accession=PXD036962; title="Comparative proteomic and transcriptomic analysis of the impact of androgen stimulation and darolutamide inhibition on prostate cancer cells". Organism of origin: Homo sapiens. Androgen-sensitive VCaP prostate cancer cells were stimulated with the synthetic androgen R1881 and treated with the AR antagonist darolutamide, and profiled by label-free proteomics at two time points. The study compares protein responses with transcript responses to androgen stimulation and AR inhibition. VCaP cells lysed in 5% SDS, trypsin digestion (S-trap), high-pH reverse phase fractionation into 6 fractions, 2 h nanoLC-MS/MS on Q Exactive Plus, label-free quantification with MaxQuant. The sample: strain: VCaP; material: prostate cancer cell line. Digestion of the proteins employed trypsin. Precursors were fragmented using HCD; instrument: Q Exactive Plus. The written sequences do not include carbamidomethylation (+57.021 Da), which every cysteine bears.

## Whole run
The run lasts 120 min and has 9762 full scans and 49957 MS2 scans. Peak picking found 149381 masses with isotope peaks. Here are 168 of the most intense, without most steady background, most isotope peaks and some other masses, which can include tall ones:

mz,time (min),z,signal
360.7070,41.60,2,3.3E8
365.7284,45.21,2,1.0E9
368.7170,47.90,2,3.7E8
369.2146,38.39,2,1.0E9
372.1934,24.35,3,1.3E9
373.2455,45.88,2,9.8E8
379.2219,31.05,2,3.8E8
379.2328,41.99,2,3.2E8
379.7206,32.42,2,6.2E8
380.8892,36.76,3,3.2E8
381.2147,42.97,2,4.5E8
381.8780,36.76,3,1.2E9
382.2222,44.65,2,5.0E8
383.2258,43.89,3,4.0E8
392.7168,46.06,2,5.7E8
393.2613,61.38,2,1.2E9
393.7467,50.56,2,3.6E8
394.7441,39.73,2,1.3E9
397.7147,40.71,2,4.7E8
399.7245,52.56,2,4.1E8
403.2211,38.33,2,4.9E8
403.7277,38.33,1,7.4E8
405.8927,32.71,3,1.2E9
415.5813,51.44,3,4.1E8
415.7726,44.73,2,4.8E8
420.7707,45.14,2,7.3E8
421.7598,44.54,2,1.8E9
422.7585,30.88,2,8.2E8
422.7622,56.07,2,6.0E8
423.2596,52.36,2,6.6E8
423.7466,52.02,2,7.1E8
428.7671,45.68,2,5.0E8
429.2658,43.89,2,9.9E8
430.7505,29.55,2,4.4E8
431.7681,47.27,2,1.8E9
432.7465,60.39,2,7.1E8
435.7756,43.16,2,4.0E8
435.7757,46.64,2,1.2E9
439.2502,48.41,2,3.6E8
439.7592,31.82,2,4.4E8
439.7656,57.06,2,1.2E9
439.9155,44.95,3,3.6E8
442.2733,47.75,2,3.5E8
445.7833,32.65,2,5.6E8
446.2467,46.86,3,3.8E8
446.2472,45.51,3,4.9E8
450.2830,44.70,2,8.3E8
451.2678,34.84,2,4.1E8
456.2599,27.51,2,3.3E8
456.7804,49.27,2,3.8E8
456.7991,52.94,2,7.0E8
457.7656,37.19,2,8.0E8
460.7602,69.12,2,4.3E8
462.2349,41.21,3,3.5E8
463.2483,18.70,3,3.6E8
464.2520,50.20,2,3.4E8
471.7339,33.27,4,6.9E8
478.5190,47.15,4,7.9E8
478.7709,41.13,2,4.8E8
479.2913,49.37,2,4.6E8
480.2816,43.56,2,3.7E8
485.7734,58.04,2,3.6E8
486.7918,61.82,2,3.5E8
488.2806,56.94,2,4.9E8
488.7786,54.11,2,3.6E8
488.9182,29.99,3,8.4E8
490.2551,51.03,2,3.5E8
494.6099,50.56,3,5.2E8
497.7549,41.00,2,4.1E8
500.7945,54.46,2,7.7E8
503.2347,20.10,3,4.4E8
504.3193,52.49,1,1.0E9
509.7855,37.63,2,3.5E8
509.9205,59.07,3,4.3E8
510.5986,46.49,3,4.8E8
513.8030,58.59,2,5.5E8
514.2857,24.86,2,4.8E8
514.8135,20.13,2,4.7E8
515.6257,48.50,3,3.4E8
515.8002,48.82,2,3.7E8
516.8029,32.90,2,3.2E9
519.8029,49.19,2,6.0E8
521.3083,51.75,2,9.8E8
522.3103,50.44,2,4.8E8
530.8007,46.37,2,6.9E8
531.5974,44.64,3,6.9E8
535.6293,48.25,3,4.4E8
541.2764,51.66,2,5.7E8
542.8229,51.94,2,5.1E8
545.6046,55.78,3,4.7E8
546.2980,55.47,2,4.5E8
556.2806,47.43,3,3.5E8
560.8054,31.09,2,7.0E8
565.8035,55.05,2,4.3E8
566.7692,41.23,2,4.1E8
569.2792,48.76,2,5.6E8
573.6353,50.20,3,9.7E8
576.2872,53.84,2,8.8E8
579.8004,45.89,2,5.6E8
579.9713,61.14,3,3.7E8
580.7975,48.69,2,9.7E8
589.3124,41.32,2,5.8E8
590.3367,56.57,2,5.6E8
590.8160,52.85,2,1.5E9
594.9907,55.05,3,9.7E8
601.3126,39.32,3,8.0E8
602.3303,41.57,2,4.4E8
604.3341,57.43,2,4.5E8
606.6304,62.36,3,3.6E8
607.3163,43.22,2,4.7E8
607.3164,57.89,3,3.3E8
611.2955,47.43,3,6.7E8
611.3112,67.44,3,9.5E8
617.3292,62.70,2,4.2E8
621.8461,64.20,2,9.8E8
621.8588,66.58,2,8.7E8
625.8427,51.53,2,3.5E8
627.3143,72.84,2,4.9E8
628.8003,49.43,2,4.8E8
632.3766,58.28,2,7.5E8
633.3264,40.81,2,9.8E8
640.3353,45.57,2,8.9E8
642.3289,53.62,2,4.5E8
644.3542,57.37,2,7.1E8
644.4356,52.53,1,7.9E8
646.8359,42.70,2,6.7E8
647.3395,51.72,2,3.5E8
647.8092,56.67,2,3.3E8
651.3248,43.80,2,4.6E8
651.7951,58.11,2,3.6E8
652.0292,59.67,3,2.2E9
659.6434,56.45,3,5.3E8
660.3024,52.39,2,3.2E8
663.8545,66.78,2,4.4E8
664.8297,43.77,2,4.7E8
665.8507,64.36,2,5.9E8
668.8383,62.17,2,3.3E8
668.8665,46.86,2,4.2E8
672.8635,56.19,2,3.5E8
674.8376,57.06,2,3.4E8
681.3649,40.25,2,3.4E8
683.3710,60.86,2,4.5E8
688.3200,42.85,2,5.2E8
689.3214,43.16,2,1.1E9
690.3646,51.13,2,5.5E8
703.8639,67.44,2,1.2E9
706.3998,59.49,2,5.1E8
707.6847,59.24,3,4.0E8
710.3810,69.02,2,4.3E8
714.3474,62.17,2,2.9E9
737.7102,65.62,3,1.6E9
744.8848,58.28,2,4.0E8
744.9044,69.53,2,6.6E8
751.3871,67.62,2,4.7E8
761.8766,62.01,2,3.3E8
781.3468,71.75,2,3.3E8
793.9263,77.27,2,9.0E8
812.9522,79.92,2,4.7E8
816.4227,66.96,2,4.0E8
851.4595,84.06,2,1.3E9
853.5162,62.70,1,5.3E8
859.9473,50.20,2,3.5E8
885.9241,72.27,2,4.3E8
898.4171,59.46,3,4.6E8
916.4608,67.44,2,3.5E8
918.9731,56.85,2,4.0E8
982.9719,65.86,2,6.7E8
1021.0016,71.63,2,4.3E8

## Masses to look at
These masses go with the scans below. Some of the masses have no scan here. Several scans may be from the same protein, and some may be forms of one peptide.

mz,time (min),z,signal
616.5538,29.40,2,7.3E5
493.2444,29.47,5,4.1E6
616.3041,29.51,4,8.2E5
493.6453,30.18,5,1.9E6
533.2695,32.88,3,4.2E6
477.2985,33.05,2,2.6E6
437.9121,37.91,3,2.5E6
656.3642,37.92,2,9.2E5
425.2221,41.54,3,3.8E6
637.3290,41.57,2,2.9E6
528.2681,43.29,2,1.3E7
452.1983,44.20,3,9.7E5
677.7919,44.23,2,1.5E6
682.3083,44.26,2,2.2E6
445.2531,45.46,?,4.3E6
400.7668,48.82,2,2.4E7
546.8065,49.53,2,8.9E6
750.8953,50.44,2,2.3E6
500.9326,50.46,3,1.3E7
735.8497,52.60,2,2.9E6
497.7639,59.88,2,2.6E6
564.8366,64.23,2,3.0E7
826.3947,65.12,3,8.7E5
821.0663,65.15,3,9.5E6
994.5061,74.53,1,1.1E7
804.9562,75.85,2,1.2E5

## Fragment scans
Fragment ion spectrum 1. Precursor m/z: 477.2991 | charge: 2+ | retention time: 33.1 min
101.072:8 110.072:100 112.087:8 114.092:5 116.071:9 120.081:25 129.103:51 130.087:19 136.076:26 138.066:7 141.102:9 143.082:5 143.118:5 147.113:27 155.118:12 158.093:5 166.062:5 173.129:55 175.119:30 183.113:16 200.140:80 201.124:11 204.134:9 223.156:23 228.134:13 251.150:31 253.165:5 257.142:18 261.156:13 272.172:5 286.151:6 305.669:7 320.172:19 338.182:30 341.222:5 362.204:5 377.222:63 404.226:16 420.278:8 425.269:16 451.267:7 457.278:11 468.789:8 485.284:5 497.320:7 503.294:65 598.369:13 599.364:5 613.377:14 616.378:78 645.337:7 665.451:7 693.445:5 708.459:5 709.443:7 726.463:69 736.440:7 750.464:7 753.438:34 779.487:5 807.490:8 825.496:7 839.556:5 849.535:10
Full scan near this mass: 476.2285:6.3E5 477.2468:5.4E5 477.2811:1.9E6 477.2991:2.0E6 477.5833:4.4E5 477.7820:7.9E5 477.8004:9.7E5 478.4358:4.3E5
Candidate: NILRPVGGK, probability 99%
From: Ubiquitin-protein ligase E3B (UBE3B, Q7Z3V4)
Ion assignments:
- y1+, 147.113
- y2+, 204.134
- y3+, 261.156
- y5+, 457.278
- y6+, 613.377
- y7+, 726.463
- y8+, 839.556
- y8++, 420.278
- b2+, 228.134
- b3+, 341.222
- b4+, 497.320
- b6+, 693.445
- b7+, 750.464
- b8+, 807.490
- y1-H2O+, 129.103
- y1-NH3+, 130.087
- y7-NH3+, 709.443
- a2+, 200.140
- a6+, 665.451
- a8+, 779.487
- precursor-NH3++, 468.789
- immonium R-NH3, 112.087
Likely also present: SIHLVTQR (2+, m/z 477.28): y1+ 175.119, b2+ 201.124, b3+ 338.182, y3+ 404.226, b4+ 451.267, y4+ 503.294, y5+ 616.378, y6+ 753.438

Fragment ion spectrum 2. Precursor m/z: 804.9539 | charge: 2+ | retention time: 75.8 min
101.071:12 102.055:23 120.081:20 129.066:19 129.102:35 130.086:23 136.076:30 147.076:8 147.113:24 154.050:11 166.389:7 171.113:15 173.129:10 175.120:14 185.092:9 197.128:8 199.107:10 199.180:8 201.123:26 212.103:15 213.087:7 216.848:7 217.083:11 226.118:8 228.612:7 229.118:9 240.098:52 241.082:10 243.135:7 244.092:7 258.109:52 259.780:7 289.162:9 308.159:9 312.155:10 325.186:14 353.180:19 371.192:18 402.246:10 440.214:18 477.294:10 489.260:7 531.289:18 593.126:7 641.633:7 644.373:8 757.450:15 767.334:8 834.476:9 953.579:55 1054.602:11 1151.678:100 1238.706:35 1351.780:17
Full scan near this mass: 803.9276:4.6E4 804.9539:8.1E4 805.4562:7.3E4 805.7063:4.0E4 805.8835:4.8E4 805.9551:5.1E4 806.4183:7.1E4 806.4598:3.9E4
Candidate: EQLSPTPVLLEINR, probability 99%
From: Astrotactin-2 (ASTN2, O75129)
Ion assignments:
- y1+, 175.120
- y2+, 289.162
- y3+, 402.246
- y4+, 531.289
- y5+, 644.373
- y6+, 757.450
- y8+, 953.579
- y8++, 477.294
- y10+, 1151.678
- y11+, 1238.706
- b2+, 258.109
- b3+, 371.192
- b2-H2O+, 240.098
- b2-NH3+, 241.082
- b3-H2O+, 353.180
- b4-H2O+, 440.214
- a1+, 102.055
- int(PT-CO), 171.113
- int(LS-CO), 173.129
- int(SP), 185.092
- int(PV), 197.128
- int(PT), 199.107
- int(LS), 201.123
- int(LE), 243.135
- immonium Q, 101.071

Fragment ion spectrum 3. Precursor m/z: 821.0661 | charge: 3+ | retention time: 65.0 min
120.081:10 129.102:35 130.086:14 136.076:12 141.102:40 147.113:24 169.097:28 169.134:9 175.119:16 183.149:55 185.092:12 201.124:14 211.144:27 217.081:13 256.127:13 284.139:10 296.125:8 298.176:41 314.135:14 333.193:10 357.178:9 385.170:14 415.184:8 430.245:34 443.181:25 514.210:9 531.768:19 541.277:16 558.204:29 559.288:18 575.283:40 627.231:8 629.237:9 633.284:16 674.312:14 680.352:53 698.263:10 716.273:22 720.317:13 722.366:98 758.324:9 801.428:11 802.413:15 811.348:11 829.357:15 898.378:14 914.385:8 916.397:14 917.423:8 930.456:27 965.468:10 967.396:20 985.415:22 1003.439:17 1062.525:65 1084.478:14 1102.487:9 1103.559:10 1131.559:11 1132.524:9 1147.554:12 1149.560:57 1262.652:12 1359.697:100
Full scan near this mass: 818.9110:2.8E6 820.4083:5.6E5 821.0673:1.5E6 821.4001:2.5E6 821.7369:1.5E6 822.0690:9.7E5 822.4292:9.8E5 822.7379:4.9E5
Candidate: APSEEDSLSSVPISPYKDEPWK, probability 85% / PASEEDSLSSVPISPYKDEPWK, probability 15%
From: Small ribosomal subunit protein mS40 (MRPS18B, Q9Y676)
Ion assignments for the first candidate:
- y1+, 147.113
- y2+, 333.193
- y3+, 430.245
- y4+, 559.288
- y5+, 674.312
- y6+, 802.413
- y7+, 965.468
- y8+, 1062.525
- y8++, 531.768
- y9+, 1149.560
- y9++, 575.283
- y10+, 1262.652
- y11+, 1359.697
- y11++, 680.352
- b2+, 169.097
- b3+, 256.127
- b4+, 385.170
- b5+, 514.210
- b6+, 629.237
- b7+, 716.273
- b8+, 829.357
- b9+, 916.397
- b11+, 1102.487
- y1-H2O+, 129.102
- y1-NH3+, 130.086
- y4-H2O+, 541.277
- y9-H2O+, 1131.559
- y9-NH3+, 1132.524
- b7-H2O+, 698.263
- b8-H2O+, 811.348
- b9-H2O+, 898.378
- b10-H2O+, 985.415
- b11-H2O+, 1084.478
- a2+, 141.102
- a4+, 357.178
- int(PI-CO), 183.149
- int(PS), 185.092
- int(SL), 201.124
- int(PI), 211.144
- int(SE), 217.081
- int(PW), 284.139
- int(PSE-H2O), 296.125
- int(PIS), 298.176
- int(PSE), 314.135
- int(PSEE), 443.181
- int(PSEED), 558.204
- int(PYKDE), 633.284
- immonium Y, 136.076

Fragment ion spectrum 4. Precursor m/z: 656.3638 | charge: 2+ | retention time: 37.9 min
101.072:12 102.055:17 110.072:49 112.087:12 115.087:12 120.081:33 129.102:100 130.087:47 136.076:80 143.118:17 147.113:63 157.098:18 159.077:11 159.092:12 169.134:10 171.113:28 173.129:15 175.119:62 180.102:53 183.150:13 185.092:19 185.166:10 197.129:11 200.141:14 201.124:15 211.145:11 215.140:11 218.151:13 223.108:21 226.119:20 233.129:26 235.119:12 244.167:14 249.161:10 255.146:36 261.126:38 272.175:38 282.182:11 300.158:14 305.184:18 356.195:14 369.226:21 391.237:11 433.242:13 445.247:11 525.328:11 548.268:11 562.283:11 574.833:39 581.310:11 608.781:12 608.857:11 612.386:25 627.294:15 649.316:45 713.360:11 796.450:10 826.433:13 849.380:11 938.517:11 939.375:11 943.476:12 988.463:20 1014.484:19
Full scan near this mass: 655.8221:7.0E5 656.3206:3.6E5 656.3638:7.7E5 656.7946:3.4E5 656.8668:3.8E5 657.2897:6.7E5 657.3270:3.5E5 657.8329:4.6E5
Candidate: YPLAAAAERPPR, probability 99%
From: Interferon regulatory factor 2-binding protein 2 (IRF2BP2, Q7Z5L9)
Ion assignments:
- y1+, 175.119
- y2+, 272.175
- y3+, 369.226
- y4+, 525.328
- y7+, 796.450
- y9+, 938.517
- y11++, 574.833
- b2+, 261.126
- b4+, 445.247
- y2-NH3+, 255.146
- b3-H2O+, 356.195
- a2+, 233.129
- int(PLA), 282.182
- immonium E, 102.055
- immonium R-NH3, 112.087
- immonium Y, 136.076

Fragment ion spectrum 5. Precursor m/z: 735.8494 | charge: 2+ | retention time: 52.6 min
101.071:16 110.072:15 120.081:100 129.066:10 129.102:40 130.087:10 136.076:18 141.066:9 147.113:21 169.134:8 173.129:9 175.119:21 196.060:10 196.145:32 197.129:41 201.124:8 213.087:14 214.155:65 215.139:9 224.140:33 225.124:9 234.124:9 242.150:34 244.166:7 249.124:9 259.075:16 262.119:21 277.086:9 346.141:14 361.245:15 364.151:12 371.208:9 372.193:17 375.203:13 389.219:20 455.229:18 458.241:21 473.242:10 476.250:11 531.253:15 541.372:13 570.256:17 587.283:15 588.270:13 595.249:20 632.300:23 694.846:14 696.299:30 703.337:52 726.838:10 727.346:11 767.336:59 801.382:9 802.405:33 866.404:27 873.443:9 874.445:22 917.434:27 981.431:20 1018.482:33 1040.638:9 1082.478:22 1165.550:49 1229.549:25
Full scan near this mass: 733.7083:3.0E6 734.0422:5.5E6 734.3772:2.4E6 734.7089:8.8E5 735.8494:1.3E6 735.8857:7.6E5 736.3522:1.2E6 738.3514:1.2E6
Candidate: QLFTDVATGEM[Oxidation]SR, probability 99%
From: Tetratricopeptide repeat protein 27 (TTC27, Q6P3X3)
Ion assignments:
- y1+, 175.119
- y5+, 595.249
- y6+, 696.299
- y7+, 767.336
- y8+, 866.404
- y9+, 981.431
- y10+, 1082.478
- y11+, 1229.549
- b2+, 242.150
- b3+, 389.219
- y5-CH4SO+, 531.253
- y6-CH4SO+, 632.300
- y7-CH4SO+, 703.337
- y8-CH4SO+, 802.405
- y9-CH4SO+, 917.434
- y10-CH4SO+, 1018.482
- y11-CH4SO+, 1165.550
- b2-H2O+, 224.140
- b2-NH3+, 225.124
- b3-H2O+, 371.208
- b3-NH3+, 372.193
- b4-NH3+, 473.242
- b5-H2O+, 587.283
- b5-NH3+, 588.270
- a1+, 101.071
- a2+, 214.155
- precursor-H2O++, 726.838
- int(FT), 249.124
- int(EM[Oxidation]-H2O), 259.075
- int(EM[Oxidation]), 277.086
- int(FTD-H2O), 346.141
- int(FTD), 364.151
- immonium F, 120.081

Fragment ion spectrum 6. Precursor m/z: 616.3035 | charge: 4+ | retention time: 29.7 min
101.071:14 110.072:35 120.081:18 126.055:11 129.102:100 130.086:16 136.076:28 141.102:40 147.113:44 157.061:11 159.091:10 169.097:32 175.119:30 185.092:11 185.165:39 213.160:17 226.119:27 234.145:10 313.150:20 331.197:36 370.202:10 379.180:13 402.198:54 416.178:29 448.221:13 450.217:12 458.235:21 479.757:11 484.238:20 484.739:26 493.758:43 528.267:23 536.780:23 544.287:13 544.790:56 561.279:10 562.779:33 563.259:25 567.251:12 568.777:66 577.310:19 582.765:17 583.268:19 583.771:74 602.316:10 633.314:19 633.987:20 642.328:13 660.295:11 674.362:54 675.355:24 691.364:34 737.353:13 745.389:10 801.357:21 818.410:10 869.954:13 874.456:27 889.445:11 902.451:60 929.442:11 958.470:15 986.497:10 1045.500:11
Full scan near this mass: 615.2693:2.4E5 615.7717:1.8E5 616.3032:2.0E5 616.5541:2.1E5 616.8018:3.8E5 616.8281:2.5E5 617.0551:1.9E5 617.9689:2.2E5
Candidate: GDKDFPPAAAQVAHQKPHASM[Oxidation]DK, probability 90%
From: Death-associated protein 1 (DAP, P51397)
Ion assignments:
- y1+, 147.113
- y5+, 567.251
- y7+, 801.357
- y8+, 929.442
- y18+++, 633.987
- b4+, 416.178
- b6+, 660.295
- b7++, 379.180
- b9++, 450.217
- y1-H2O+, 129.102
- y1-NH3+, 130.086
- y7-CH4SO+, 737.353
- immonium Q, 101.071
- immonium H, 110.072
- immonium F, 120.081

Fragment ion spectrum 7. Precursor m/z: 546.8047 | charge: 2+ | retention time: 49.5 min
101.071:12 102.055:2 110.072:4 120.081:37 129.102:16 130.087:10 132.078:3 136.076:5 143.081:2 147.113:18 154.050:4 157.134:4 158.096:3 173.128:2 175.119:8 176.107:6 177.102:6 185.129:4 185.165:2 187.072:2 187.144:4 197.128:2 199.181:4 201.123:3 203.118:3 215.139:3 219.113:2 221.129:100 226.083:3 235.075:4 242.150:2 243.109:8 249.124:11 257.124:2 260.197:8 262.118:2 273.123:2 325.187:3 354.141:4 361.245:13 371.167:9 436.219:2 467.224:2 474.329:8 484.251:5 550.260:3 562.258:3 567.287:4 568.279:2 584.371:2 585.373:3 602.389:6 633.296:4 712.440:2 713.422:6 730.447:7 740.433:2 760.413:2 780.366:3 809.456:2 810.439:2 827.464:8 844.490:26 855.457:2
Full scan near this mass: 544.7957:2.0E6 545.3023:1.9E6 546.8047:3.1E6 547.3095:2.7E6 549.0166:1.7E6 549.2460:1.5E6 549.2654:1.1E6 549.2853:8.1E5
Candidate: TFNQQLTLK, probability 90%
From: Zinc finger protein 761 (ZNF761, Q86XN6)
Ion assignments:
- y1+, 147.113
- y2+, 260.197
- y3+, 361.245
- y4+, 474.329
- y5+, 602.389
- y6+, 730.447
- y7+, 844.490
- b2+, 249.124
- y1-H2O+, 129.102
- y1-NH3+, 130.087
- y6-H2O+, 712.440
- y6-NH3+, 713.422
- y7-NH3+, 827.464
- a2+, 221.129
- int(LT-CO), 187.144
- int(LT-H2O), 197.128
- int(LT), 215.139
- int(QL), 242.150
- int(NQ), 243.109
- int(QQ), 257.124
- int(FN), 262.118
- int(NQQ), 371.167
- int(NQQL), 484.251
- immonium Q, 101.071
- immonium F, 120.081

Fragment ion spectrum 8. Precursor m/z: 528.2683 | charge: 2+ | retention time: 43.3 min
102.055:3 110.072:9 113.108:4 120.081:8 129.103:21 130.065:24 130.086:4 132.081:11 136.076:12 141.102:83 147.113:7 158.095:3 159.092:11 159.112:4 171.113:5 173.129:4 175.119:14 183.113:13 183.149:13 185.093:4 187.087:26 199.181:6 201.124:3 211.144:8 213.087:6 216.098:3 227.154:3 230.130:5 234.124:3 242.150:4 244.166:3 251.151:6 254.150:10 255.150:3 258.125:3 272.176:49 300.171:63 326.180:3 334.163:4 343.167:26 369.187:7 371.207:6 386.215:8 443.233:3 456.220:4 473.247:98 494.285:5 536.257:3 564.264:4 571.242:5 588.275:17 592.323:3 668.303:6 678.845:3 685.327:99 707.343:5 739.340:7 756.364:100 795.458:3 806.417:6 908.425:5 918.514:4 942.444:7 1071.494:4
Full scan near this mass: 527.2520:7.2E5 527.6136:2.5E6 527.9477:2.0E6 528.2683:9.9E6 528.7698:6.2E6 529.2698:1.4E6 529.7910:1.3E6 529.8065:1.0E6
Candidate: LWAPDSPNR, probability 99%
From: Phospholipase A-2-activating protein (PLAA, Q9Y263)
Ion assignments:
- y1+, 175.119
- y3+, 386.215
- y4+, 473.247
- y5+, 588.275
- y6+, 685.327
- y6++, 343.167
- y7+, 756.364
- y8+, 942.444
- b2+, 300.171
- b3+, 371.207
- y3-NH3+, 369.187
- y4-NH3+, 456.220
- y5-NH3+, 571.242
- y6-NH3+, 668.303
- y6-H2O++, 334.163
- y7-NH3+, 739.340
- a2+, 272.176
- int(SP), 185.093
- int(PD), 213.087
- int(WA-CO), 230.130
- int(WA), 258.125
- immonium W, 159.092

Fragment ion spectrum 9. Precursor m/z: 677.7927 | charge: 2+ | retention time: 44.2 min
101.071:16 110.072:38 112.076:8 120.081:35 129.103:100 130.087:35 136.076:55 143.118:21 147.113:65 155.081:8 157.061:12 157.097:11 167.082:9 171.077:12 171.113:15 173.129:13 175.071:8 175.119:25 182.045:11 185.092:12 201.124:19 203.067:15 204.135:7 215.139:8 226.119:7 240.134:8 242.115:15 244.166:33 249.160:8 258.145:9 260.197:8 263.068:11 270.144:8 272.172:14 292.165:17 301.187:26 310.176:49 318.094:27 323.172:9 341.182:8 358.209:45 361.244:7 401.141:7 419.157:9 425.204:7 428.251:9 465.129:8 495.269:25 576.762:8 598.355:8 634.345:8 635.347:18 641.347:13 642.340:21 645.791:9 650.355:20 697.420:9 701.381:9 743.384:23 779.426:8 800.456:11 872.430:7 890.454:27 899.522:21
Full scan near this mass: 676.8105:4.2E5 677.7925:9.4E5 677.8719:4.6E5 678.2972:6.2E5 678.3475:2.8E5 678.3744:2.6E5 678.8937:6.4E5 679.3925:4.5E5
Candidate: SDDM[Oxidation]FTFHGPGK, probability 99%
From: E3 SUMO-protein ligase RanBP2 (RANBP2, P49792)
Ion assignments:
- y1+, 147.113
- y2+, 204.135
- y3+, 301.187
- y4+, 358.209
- y5+, 495.269
- y6+, 642.340
- y7+, 743.384
- y8+, 890.454
- y10++, 576.762
- b2+, 203.067
- b3+, 318.094
- b4+, 465.129
- y1-H2O+, 129.103
- y1-NH3+, 130.087
- y4-NH3+, 341.182
- a2+, 175.071
- precursor-CH4SO++, 645.791
- immonium H, 110.072
- immonium F, 120.081

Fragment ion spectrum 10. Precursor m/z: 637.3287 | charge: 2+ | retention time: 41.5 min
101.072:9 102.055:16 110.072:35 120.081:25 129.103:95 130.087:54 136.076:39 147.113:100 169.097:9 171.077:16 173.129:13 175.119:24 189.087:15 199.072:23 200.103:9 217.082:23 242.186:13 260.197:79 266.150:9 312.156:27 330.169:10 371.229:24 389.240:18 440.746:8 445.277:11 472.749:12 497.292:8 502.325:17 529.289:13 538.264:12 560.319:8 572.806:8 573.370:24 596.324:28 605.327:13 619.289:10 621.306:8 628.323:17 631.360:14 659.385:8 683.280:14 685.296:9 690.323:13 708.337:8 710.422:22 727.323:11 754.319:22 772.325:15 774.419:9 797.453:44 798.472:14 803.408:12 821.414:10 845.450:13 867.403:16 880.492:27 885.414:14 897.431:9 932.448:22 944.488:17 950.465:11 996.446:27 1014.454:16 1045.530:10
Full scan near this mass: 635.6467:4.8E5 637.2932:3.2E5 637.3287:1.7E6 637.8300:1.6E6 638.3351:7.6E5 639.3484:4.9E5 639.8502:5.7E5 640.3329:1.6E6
Candidate: ESLM[Oxidation]SHAIELK, probability 99%
From: Phospholipase A-2-activating protein (PLAA, Q9Y263)
Ion assignments:
- y1+, 147.113
- y2+, 260.197
- y3+, 389.240
- y4+, 502.325
- y6+, 710.422
- y7+, 797.453
- y8+, 944.488
- y8++, 472.749
- y9++, 529.289
- y10++, 572.806
- b2+, 217.082
- b3+, 330.169
- b7+, 772.325
- b8+, 885.414
- b9+, 1014.454
- y1-H2O+, 129.103
- y1-NH3+, 130.087
- y2-H2O+, 242.186
- y3-H2O+, 371.229
- y8-CH4SO+, 880.492
- y8-CH4SO++, 440.746
- y9-CH4SO++, 497.292
- b2-H2O+, 199.072
- b3-H2O+, 312.156
- b6-H2O+, 683.280
- b7-CH4SO+, 708.337
- b7-H2O+, 754.319
- b8-CH4SO+, 821.414
- b8-H2O+, 867.403
- b9-CH4SO+, 950.465
- b9-H2O+, 996.446
- a1+, 102.055
- a2+, 189.087
- precursor-CH4SO++, 605.327
- precursor-H2O++, 628.323
- immonium H, 110.072

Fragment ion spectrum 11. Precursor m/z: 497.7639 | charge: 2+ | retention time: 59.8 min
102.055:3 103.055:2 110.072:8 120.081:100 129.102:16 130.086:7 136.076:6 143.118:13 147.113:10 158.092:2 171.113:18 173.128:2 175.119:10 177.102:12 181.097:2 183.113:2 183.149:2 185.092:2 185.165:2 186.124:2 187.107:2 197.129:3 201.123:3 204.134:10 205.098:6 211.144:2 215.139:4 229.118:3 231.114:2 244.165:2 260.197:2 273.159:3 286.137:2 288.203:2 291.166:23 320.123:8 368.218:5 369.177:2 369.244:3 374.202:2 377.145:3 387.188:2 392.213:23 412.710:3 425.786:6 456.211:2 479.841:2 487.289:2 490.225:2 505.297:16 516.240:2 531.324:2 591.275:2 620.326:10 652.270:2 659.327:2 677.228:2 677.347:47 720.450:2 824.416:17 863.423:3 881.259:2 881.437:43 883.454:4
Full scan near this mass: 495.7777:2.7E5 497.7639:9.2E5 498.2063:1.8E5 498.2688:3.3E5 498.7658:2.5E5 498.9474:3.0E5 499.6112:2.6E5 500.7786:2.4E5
Candidate: LGFGDLTSGK, probability 99%
From: Cytochrome c oxidase assembly protein COX19 (COX19, Q49B96)
Ion assignments:
- y1+, 147.113
- y2+, 204.134
- y3+, 291.166
- y4+, 392.213
- y5+, 505.297
- y6+, 620.326
- y7+, 677.347
- y8+, 824.416
- y8++, 412.710
- y9+, 881.437
- b2+, 171.113
- b5+, 490.225
- y1-H2O+, 129.102
- y1-NH3+, 130.086
- y2-H2O+, 186.124
- y2-NH3+, 187.107
- y3-H2O+, 273.159
- y4-H2O+, 374.202
- y5-H2O+, 487.289
- y9-H2O+, 863.423
- a2+, 143.118
- int(GF-CO), 177.102
- int(LT-H2O), 197.129
- int(DL-CO), 201.123
- int(GF), 205.098
- int(LT), 215.139
- int(DL), 229.118
- int(FGD), 320.123
- int(GFGD), 377.145
- int(GDLT), 387.188
- immonium F, 120.081

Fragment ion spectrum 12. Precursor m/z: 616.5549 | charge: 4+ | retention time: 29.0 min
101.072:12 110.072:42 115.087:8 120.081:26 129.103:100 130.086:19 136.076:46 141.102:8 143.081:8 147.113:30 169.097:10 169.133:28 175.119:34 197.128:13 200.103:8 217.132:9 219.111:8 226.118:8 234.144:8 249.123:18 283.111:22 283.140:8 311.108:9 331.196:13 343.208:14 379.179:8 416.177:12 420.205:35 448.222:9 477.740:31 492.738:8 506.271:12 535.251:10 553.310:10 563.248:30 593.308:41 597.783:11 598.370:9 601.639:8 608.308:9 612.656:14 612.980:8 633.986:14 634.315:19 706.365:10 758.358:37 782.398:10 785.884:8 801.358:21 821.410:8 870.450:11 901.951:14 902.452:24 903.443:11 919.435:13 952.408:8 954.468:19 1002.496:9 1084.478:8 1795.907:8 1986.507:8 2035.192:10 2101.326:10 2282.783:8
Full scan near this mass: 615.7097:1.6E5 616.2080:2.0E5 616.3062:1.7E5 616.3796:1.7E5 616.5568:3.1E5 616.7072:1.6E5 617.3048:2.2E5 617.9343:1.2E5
Candidate: GDKDFPPAAAQVAHQKPHASM[Oxidation]DK with an M+1 precursor, probability 90%
From: Death-associated protein 1 (DAP, P51397)
Ion assignments:
- y1+, 147.113
- y7+, 801.358
- y10++, 597.783
- y14++, 782.398
- y17++, 901.951
- y17+++, 601.639
- y18+++, 633.986
- b4+, 416.177
- b5+, 563.248
- b7++, 379.179
- y1-H2O+, 129.103
- y1-NH3+, 130.086
- b3-H2O+, 283.140
- b15-H2O++, 758.358
- a5+, 535.251
- immonium Q, 101.072
- immonium H, 110.072
- immonium F, 120.081
- y18+++ M+1, 634.315
- y17++ M+1, 902.452

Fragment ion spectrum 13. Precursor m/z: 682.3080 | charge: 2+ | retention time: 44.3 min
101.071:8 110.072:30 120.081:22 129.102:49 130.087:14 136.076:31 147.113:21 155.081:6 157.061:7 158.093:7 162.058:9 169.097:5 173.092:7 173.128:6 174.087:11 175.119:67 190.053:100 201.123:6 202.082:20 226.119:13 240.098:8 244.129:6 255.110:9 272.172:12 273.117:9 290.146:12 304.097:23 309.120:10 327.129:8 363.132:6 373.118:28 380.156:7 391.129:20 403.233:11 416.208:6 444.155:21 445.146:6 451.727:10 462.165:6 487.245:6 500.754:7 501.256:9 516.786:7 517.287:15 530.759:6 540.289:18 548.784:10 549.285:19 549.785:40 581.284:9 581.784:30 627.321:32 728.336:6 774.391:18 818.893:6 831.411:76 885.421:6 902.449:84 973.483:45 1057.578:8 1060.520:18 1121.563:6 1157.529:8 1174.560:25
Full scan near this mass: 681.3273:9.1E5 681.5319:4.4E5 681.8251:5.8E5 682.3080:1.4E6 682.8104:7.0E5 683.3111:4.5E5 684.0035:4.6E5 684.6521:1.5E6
Candidate: [Acetyl]-M[Oxidation]NSAAGFSHLDR, probability 99%
From: ELL-associated factor 2 (EAF2, Q96CJ1)
Ion assignments:
- y1+, 175.119
- y2+, 290.146
- y3+, 403.233
- y4+, 540.289
- y5+, 627.321
- y6+, 774.391
- y7+, 831.411
- y7++, 416.208
- y8+, 902.449
- y8++, 451.727
- y9+, 973.483
- y9++, 487.245
- y10+, 1060.520
- y10++, 530.759
- y11+, 1174.560
- b1+, 190.053
- b2+, 304.097
- b3+, 391.129
- b4+, 462.165
- y1-NH3+, 158.093
- y2-NH3+, 273.117
- y8-NH3+, 885.421
- y11-NH3+, 1157.529
- b2-CH4SO+, 240.098
- b3-CH4SO+, 327.129
- b3-H2O+, 373.118
- b4-H2O+, 444.155
- a1+, 162.058
- a3+, 363.132
- int(NS-CO), 174.087
- int(NS), 202.082
- immonium H, 110.072
- immonium F, 120.081

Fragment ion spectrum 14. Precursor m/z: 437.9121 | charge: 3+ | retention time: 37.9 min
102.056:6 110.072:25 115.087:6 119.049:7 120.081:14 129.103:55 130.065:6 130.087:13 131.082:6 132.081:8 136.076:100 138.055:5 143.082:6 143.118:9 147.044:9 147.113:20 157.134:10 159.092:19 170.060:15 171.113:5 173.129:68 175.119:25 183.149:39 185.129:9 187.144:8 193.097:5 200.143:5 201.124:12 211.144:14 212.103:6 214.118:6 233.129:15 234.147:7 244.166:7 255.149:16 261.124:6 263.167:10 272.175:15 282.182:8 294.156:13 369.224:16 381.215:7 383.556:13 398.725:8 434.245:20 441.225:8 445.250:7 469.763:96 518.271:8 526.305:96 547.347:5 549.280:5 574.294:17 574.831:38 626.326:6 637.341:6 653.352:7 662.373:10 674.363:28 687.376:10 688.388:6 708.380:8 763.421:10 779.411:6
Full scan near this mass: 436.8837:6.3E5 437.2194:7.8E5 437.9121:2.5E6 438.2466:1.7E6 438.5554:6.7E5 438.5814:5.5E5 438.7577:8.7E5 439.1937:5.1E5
Same neutral mass as scan 4, at another charge and at about the same time. Recurring here: that scan's b2+, b4+, y1+, y2+, y3+ and y11++.
Candidate: YPLAAAAERPPR, probability 99%
From: Interferon regulatory factor 2-binding protein 2 (IRF2BP2, Q7Z5L9)
Ion assignments:
- y1+, 175.119
- y2+, 272.175
- y3+, 369.224
- y4++, 263.167
- y7++, 398.725
- y8++, 434.245
- y9++, 469.763
- y10++, 526.305
- y11++, 574.831
- y11+++, 383.556
- b2+, 261.124
- b4+, 445.250
- y2-NH3+, 255.149
- y5-NH3+, 637.341
- y6-NH3+, 708.380
- y7-NH3+, 779.411
- a2+, 233.129
- int(AA-CO), 115.087
- int(AA), 143.082
- int(LA-CO), 157.134
- int(PL-CO), 183.149
- int(LA), 185.129
- int(PL), 211.144
- int(AAA), 214.118
- int(PLA), 282.182
- immonium E, 102.056
- immonium Y, 136.076

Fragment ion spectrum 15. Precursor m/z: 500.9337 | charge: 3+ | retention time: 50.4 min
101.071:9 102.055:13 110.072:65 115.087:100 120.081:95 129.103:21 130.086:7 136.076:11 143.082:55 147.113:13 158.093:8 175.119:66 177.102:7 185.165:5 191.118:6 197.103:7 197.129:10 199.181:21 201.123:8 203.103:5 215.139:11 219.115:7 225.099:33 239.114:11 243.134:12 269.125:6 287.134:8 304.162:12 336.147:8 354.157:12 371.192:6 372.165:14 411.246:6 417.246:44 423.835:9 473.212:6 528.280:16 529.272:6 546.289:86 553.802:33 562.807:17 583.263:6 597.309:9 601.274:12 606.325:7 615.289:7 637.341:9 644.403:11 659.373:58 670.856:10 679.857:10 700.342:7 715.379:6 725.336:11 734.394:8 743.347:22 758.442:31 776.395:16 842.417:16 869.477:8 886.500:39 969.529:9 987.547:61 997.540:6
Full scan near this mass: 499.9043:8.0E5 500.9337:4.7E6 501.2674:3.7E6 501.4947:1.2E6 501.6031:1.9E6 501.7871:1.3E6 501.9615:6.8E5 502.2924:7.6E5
Candidate: AAFSHTQVIELER, probability 99%
From: Homeobox protein Nkx-3.1 (NKX3-1, Q99801)
Ion assignments:
- y1+, 175.119
- y2+, 304.162
- y3+, 417.246
- y4+, 546.289
- y5+, 659.373
- y6+, 758.442
- y7+, 886.500
- y8+, 987.547
- y9++, 562.807
- y10++, 606.325
- y11++, 679.857
- y12++, 715.379
- b2+, 143.082
- b6+, 615.289
- b7+, 743.347
- b8+, 842.417
- y1-NH3+, 158.093
- y2-NH3+, 287.134
- y4-H2O+, 528.280
- y7-NH3+, 869.477
- y8-H2O+, 969.529
- y9-H2O++, 553.802
- y11-H2O++, 670.856
- b7-H2O+, 725.336
- a2+, 115.087
- int(AF-CO), 191.118
- int(SH-CO), 197.103
- int(IE-CO), 215.139
- int(AF), 219.115
- int(SH), 225.099
- int(HT), 239.114
- int(IE), 243.134
- int(FSH-H2O), 354.157
- int(FSH), 372.165
- int(FSHT), 473.212
- immonium Q, 101.071
- immonium E, 102.055
- immonium H, 110.072
- immonium F, 120.081

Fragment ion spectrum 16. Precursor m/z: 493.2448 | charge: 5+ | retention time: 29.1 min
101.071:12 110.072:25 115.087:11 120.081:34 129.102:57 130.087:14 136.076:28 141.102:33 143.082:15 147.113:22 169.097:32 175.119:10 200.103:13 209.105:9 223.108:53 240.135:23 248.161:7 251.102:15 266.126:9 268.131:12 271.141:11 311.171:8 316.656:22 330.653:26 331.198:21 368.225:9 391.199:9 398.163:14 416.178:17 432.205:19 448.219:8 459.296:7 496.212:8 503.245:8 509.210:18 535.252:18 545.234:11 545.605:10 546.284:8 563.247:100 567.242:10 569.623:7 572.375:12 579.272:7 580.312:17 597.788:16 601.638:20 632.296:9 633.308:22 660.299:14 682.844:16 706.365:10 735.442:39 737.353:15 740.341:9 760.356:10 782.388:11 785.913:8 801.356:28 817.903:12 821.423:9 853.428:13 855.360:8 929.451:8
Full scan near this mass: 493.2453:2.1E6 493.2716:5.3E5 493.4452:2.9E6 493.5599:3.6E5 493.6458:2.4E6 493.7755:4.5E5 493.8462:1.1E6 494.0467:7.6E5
The same neutral mass as scan 6, in a different charge state. Shared peaks include scan 6's b4+, b6+, y1+, y5+, y7+ and y8+.
Candidate: GDKDFPPAAAQVAHQKPHASM[Oxidation]DK, probability 99%
From: Death-associated protein 1 (DAP, P51397)
Ion assignments:
- y1+, 147.113
- y4+, 496.212
- y5+, 567.242
- y7+, 801.356
- y8+, 929.451
- y10++, 597.788
- y11++, 633.308
- y12++, 682.844
- y14++, 782.388
- y15++, 817.903
- y15+++, 545.605
- y16++, 853.428
- y17+++, 601.638
- b4+, 416.178
- b5+, 563.247
- b6+, 660.299
- b6++, 330.653
- y1-H2O+, 129.102
- y1-NH3+, 130.087
- y5-CH4SO+, 503.245
- y7-CH4SO+, 737.353
- y15-CH4SO++, 785.913
- y16-CH4SO++, 821.423
- b4-H2O+, 398.163
- b5-H2O+, 545.234
- a5+, 535.252
- int(AA-CO), 115.087
- int(PA-CO), 141.102
- int(AA), 143.082
- int(PA), 169.097
- int(AQ), 200.103
- int(AH), 209.105
- int(PAA), 240.135
- int(HQ), 266.126
- int(AAQ), 271.141
- int(PAAA), 311.171
- int(KDF), 391.199
- immonium Q, 101.071
- immonium H, 110.072
- immonium F, 120.081
Likely also present: SYYLKPSK (2+, m/z 493.27): b2+ 251.102, y3+ 331.198, y4+ 459.296, y5+ 572.375, y6+ 735.442

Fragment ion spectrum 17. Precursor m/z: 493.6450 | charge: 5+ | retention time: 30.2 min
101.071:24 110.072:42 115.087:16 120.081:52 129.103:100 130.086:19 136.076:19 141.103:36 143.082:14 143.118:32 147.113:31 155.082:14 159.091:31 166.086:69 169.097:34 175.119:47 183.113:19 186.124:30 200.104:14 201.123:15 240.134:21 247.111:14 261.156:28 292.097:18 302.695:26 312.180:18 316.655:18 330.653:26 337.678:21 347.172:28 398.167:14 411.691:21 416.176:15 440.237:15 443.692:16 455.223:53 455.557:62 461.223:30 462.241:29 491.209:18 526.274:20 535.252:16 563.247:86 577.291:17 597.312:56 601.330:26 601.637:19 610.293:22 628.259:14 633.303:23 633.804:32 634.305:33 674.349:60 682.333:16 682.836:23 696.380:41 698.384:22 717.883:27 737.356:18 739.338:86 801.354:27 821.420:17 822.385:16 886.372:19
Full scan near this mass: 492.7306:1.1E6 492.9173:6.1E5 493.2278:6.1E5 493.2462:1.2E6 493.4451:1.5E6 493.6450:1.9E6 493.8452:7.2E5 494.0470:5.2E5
Candidate: GDKDFPPAAAQVAHQKPHASM[Oxidation]DK with an M+2 precursor, probability 85%
From: Death-associated protein 1 (DAP, P51397)
Ion assignments:
- y1+, 147.113
- y7+, 801.354
- y11++, 633.303
- y12++, 682.836
- y12+++, 455.557
- y17+++, 601.637
- b4+, 416.176
- b5+, 563.247
- b6++, 330.653
- y1-H2O+, 129.103
- y1-NH3+, 130.086
- y7-CH4SO+, 737.356
- b4-H2O+, 398.167
- b7-H2O+, 739.338
- a5+, 535.252
- int(PAA), 240.134
- immonium Q, 101.071
- immonium H, 110.072
- immonium F, 120.081
- y11++ M+1, 633.804
- y11++ M+2, 634.305

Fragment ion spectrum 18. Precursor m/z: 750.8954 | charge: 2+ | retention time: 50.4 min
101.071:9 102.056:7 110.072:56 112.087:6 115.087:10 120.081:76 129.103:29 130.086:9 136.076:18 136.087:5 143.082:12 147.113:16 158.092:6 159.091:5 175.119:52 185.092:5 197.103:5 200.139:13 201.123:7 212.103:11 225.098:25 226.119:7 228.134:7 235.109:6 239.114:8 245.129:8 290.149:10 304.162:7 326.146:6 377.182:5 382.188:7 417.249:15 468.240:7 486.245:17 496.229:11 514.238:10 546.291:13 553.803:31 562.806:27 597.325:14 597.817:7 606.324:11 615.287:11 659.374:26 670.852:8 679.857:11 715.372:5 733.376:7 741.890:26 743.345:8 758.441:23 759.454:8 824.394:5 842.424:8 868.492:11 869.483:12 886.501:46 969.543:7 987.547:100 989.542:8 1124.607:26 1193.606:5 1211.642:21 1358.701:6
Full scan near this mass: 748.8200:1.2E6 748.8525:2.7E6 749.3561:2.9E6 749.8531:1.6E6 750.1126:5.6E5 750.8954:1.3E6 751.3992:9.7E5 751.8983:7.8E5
The same neutral mass as scan 15, in a different charge state and at about the same time. Recurring here: scan 15's y5+, y6+, y7+, y8+, y9++, y10++, y11++ and y12++.
Candidate: AAFSHTQVIELER, probability 99%
From: Homeobox protein Nkx-3.1 (NKX3-1, Q99801)
Ion assignments:
- y1+, 175.119
- y2+, 304.162
- y3+, 417.249
- y4+, 546.291
- y5+, 659.374
- y6+, 758.441
- y7+, 886.501
- y8+, 987.547
- y9+, 1124.607
- y9++, 562.806
- y10+, 1211.642
- y10++, 606.324
- y11+, 1358.701
- y11++, 679.857
- y12++, 715.372
- b2+, 143.082
- b3+, 290.149
- b4+, 377.182
- b5+, 514.238
- b6+, 615.287
- b7+, 743.345
- b8+, 842.424
- y1-NH3+, 158.092
- y7-H2O+, 868.492
- y7-NH3+, 869.483
- y8-H2O+, 969.543
- y9-H2O++, 553.803
- y10-H2O++, 597.325
- y10-NH3++, 597.817
- y11-H2O++, 670.852
- b5-H2O+, 496.229
- b8-H2O+, 824.394
- a2+, 115.087
- a5+, 486.245
- precursor-H2O++, 741.890
- int(SH-CO), 197.103
- int(QV-CO), 200.139
- int(SH), 225.098
- int(QV), 228.134
- int(FS), 235.109
- int(HT), 239.114
- int(SHT), 326.146
- immonium Q, 101.071
- immonium E, 102.056
- immonium H, 110.072
- immonium R-NH3, 112.087
- immonium F, 120.081

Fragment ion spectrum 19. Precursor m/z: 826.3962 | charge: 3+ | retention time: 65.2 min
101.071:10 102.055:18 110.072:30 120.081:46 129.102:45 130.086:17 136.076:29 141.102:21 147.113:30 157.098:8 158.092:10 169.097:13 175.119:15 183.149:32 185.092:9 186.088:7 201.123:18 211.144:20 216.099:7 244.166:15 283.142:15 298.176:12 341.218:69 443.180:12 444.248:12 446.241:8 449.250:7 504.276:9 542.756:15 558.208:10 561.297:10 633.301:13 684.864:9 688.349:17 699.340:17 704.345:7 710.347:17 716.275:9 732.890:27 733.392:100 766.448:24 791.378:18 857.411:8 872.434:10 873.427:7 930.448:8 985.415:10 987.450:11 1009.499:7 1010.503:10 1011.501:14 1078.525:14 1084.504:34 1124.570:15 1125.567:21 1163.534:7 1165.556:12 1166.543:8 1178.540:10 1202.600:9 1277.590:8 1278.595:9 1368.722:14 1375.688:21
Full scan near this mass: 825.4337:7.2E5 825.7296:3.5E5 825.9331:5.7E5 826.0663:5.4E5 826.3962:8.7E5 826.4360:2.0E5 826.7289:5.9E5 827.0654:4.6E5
Candidate: APSEEDSLSSVPISPYKDEPW[Oxidation]K, probability 40%
From: Small ribosomal subunit protein mS40 (MRPS18B, Q9Y676), if the peptide is right
Ion assignments:
- y1+, 147.113
- y3+, 446.241
- y8+, 1078.525
- y9+, 1165.556
- y11+, 1375.688
- y11++, 688.349
- b2+, 169.097
- b7+, 716.275
- y1-H2O+, 129.102
- y1-NH3+, 130.086
- b10-H2O+, 985.415
- a2+, 141.102
- immonium E, 102.055
- immonium Y, 136.076

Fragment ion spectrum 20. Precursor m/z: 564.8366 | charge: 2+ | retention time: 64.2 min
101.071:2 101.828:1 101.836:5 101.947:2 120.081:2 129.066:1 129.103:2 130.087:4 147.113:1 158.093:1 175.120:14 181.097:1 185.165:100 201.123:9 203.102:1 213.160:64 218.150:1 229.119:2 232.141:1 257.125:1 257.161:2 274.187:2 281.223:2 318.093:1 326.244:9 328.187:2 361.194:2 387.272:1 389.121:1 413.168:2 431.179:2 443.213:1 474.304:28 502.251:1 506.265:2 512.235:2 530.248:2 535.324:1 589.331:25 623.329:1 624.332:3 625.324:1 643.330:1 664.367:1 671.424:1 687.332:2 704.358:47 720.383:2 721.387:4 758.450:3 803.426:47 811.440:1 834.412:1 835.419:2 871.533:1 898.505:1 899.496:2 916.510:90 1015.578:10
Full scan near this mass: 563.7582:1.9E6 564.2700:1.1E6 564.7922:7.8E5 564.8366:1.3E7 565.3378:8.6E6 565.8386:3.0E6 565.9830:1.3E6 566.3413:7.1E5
Candidate: IVLVDDSIVR, probability 99%
From: Amidophosphoribosyltransferase (PPAT, Q06203)
Ion assignments:
- y1+, 175.120
- y2+, 274.187
- y3+, 387.272
- y4+, 474.304
- y5+, 589.331
- y6+, 704.358
- y7+, 803.426
- y8+, 916.510
- y9+, 1015.578
- b2+, 213.160
- b3+, 326.244
- y1-NH3+, 158.093
- y2-NH3+, 257.161
- y6-NH3+, 687.332
- y8-H2O+, 898.505
- a2+, 185.165
- int(SI), 201.123
- int(DDS), 318.093
- int(LVD), 328.187
- int(DDSI), 431.179
- int(LVDD), 443.213

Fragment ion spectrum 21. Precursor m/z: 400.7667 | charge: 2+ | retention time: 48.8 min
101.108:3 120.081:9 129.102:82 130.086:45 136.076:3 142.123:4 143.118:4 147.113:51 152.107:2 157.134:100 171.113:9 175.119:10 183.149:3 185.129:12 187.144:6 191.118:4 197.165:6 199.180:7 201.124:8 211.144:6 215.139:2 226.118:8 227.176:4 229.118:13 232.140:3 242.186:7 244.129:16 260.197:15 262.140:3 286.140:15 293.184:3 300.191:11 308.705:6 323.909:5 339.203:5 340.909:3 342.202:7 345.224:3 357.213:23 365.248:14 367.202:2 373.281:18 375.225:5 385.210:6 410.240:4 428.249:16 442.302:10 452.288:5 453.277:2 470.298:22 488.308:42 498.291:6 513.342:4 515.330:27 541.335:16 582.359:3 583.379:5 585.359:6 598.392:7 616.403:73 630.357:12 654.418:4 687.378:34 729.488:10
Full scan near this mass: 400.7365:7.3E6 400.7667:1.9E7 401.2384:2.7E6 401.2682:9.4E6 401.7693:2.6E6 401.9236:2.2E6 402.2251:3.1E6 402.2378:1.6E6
Candidate: ALKDLLK, probability 99%
From: Prostaglandin reductase 1 (PTGR1, Q14914) (or a close relative)
Ion assignments:
- y1+, 147.113
- y2+, 260.197
- y3+, 373.281
- y4+, 488.308
- y5+, 616.403
- y5++, 308.705
- y6+, 729.488
- y6++, 365.248
- b2+, 185.129
- b4+, 428.249
- b5+, 541.335
- b6+, 654.418
- y1-H2O+, 129.102
- y1-NH3+, 130.086
- y2-H2O+, 242.186
- y4-H2O+, 470.298
- y5-H2O+, 598.392
- y5-NH3++, 300.191
- b4-H2O+, 410.240
- a2+, 157.134
- a5+, 513.342
- int(LL-CO), 199.180
- int(DL-CO), 201.124
- int(LL), 227.176
- int(DL), 229.118
- int(KD), 244.129
- int(DLL), 342.202
- int(LKD), 357.213
- immonium K, 101.108

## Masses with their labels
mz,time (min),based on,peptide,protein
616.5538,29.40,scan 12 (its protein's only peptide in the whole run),GDKDFPPAAAQVAHQKPHASM[Oxidation]DK with an M+1 precursor,DAP (rests on one peptide)
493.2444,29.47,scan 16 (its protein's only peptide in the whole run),GDKDFPPAAAQVAHQKPHASM[Oxidation]DK,DAP (rests on one peptide)
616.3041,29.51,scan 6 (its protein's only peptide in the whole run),GDKDFPPAAAQVAHQKPHASM[Oxidation]DK,DAP (rests on one peptide)
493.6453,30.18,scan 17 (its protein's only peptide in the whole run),GDKDFPPAAAQVAHQKPHASM[Oxidation]DK with an M+2 precursor,DAP (rests on one peptide)
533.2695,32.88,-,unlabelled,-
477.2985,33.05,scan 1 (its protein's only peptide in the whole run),NILRPVGGK,UBE3B (rests on one peptide)
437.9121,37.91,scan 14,YPLAAAAERPPR,IRF2BP2
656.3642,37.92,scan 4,YPLAAAAERPPR,IRF2BP2
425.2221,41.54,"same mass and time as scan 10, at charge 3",ESLM[Oxidation]SHAIELK,PLAA
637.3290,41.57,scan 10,ESLM[Oxidation]SHAIELK,PLAA
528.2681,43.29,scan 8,LWAPDSPNR,PLAA
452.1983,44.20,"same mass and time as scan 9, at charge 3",SDDM[Oxidation]FTFHGPGK,RANBP2
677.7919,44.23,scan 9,SDDM[Oxidation]FTFHGPGK,RANBP2
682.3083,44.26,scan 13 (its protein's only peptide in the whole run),[Acetyl]-M[Oxidation]NSAAGFSHLDR,EAF2 (rests on one peptide)
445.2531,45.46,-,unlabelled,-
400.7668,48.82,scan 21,ALKDLLK,PTGR1 (or a close relative)
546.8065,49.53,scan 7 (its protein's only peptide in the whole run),TFNQQLTLK,ZNF761 (rests on one peptide)
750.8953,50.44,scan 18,AAFSHTQVIELER,NKX3-1
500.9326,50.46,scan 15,AAFSHTQVIELER,NKX3-1
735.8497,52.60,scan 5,QLFTDVATGEM[Oxidation]SR,TTC27
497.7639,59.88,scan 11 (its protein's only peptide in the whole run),LGFGDLTSGK,COX19 (rests on one peptide)
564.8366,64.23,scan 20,IVLVDDSIVR,PPAT
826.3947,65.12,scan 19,APSEEDSLSSVPISPYKDEPW[Oxidation]K (only a guess),"MRPS18B, if the peptide is right"
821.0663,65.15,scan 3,APSEEDSLSSVPISPYKDEPWK,MRPS18B
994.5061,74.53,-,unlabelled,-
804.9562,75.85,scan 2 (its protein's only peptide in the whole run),EQLSPTPVLLEINR,ASTN2 (rests on one peptide)

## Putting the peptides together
- Scans 8 and 10: 2 peptides of Phospholipase A-2-activating protein (PLAA, Q9Y263). These scans cover residues 45-53 and 681-691 of its 795 residues.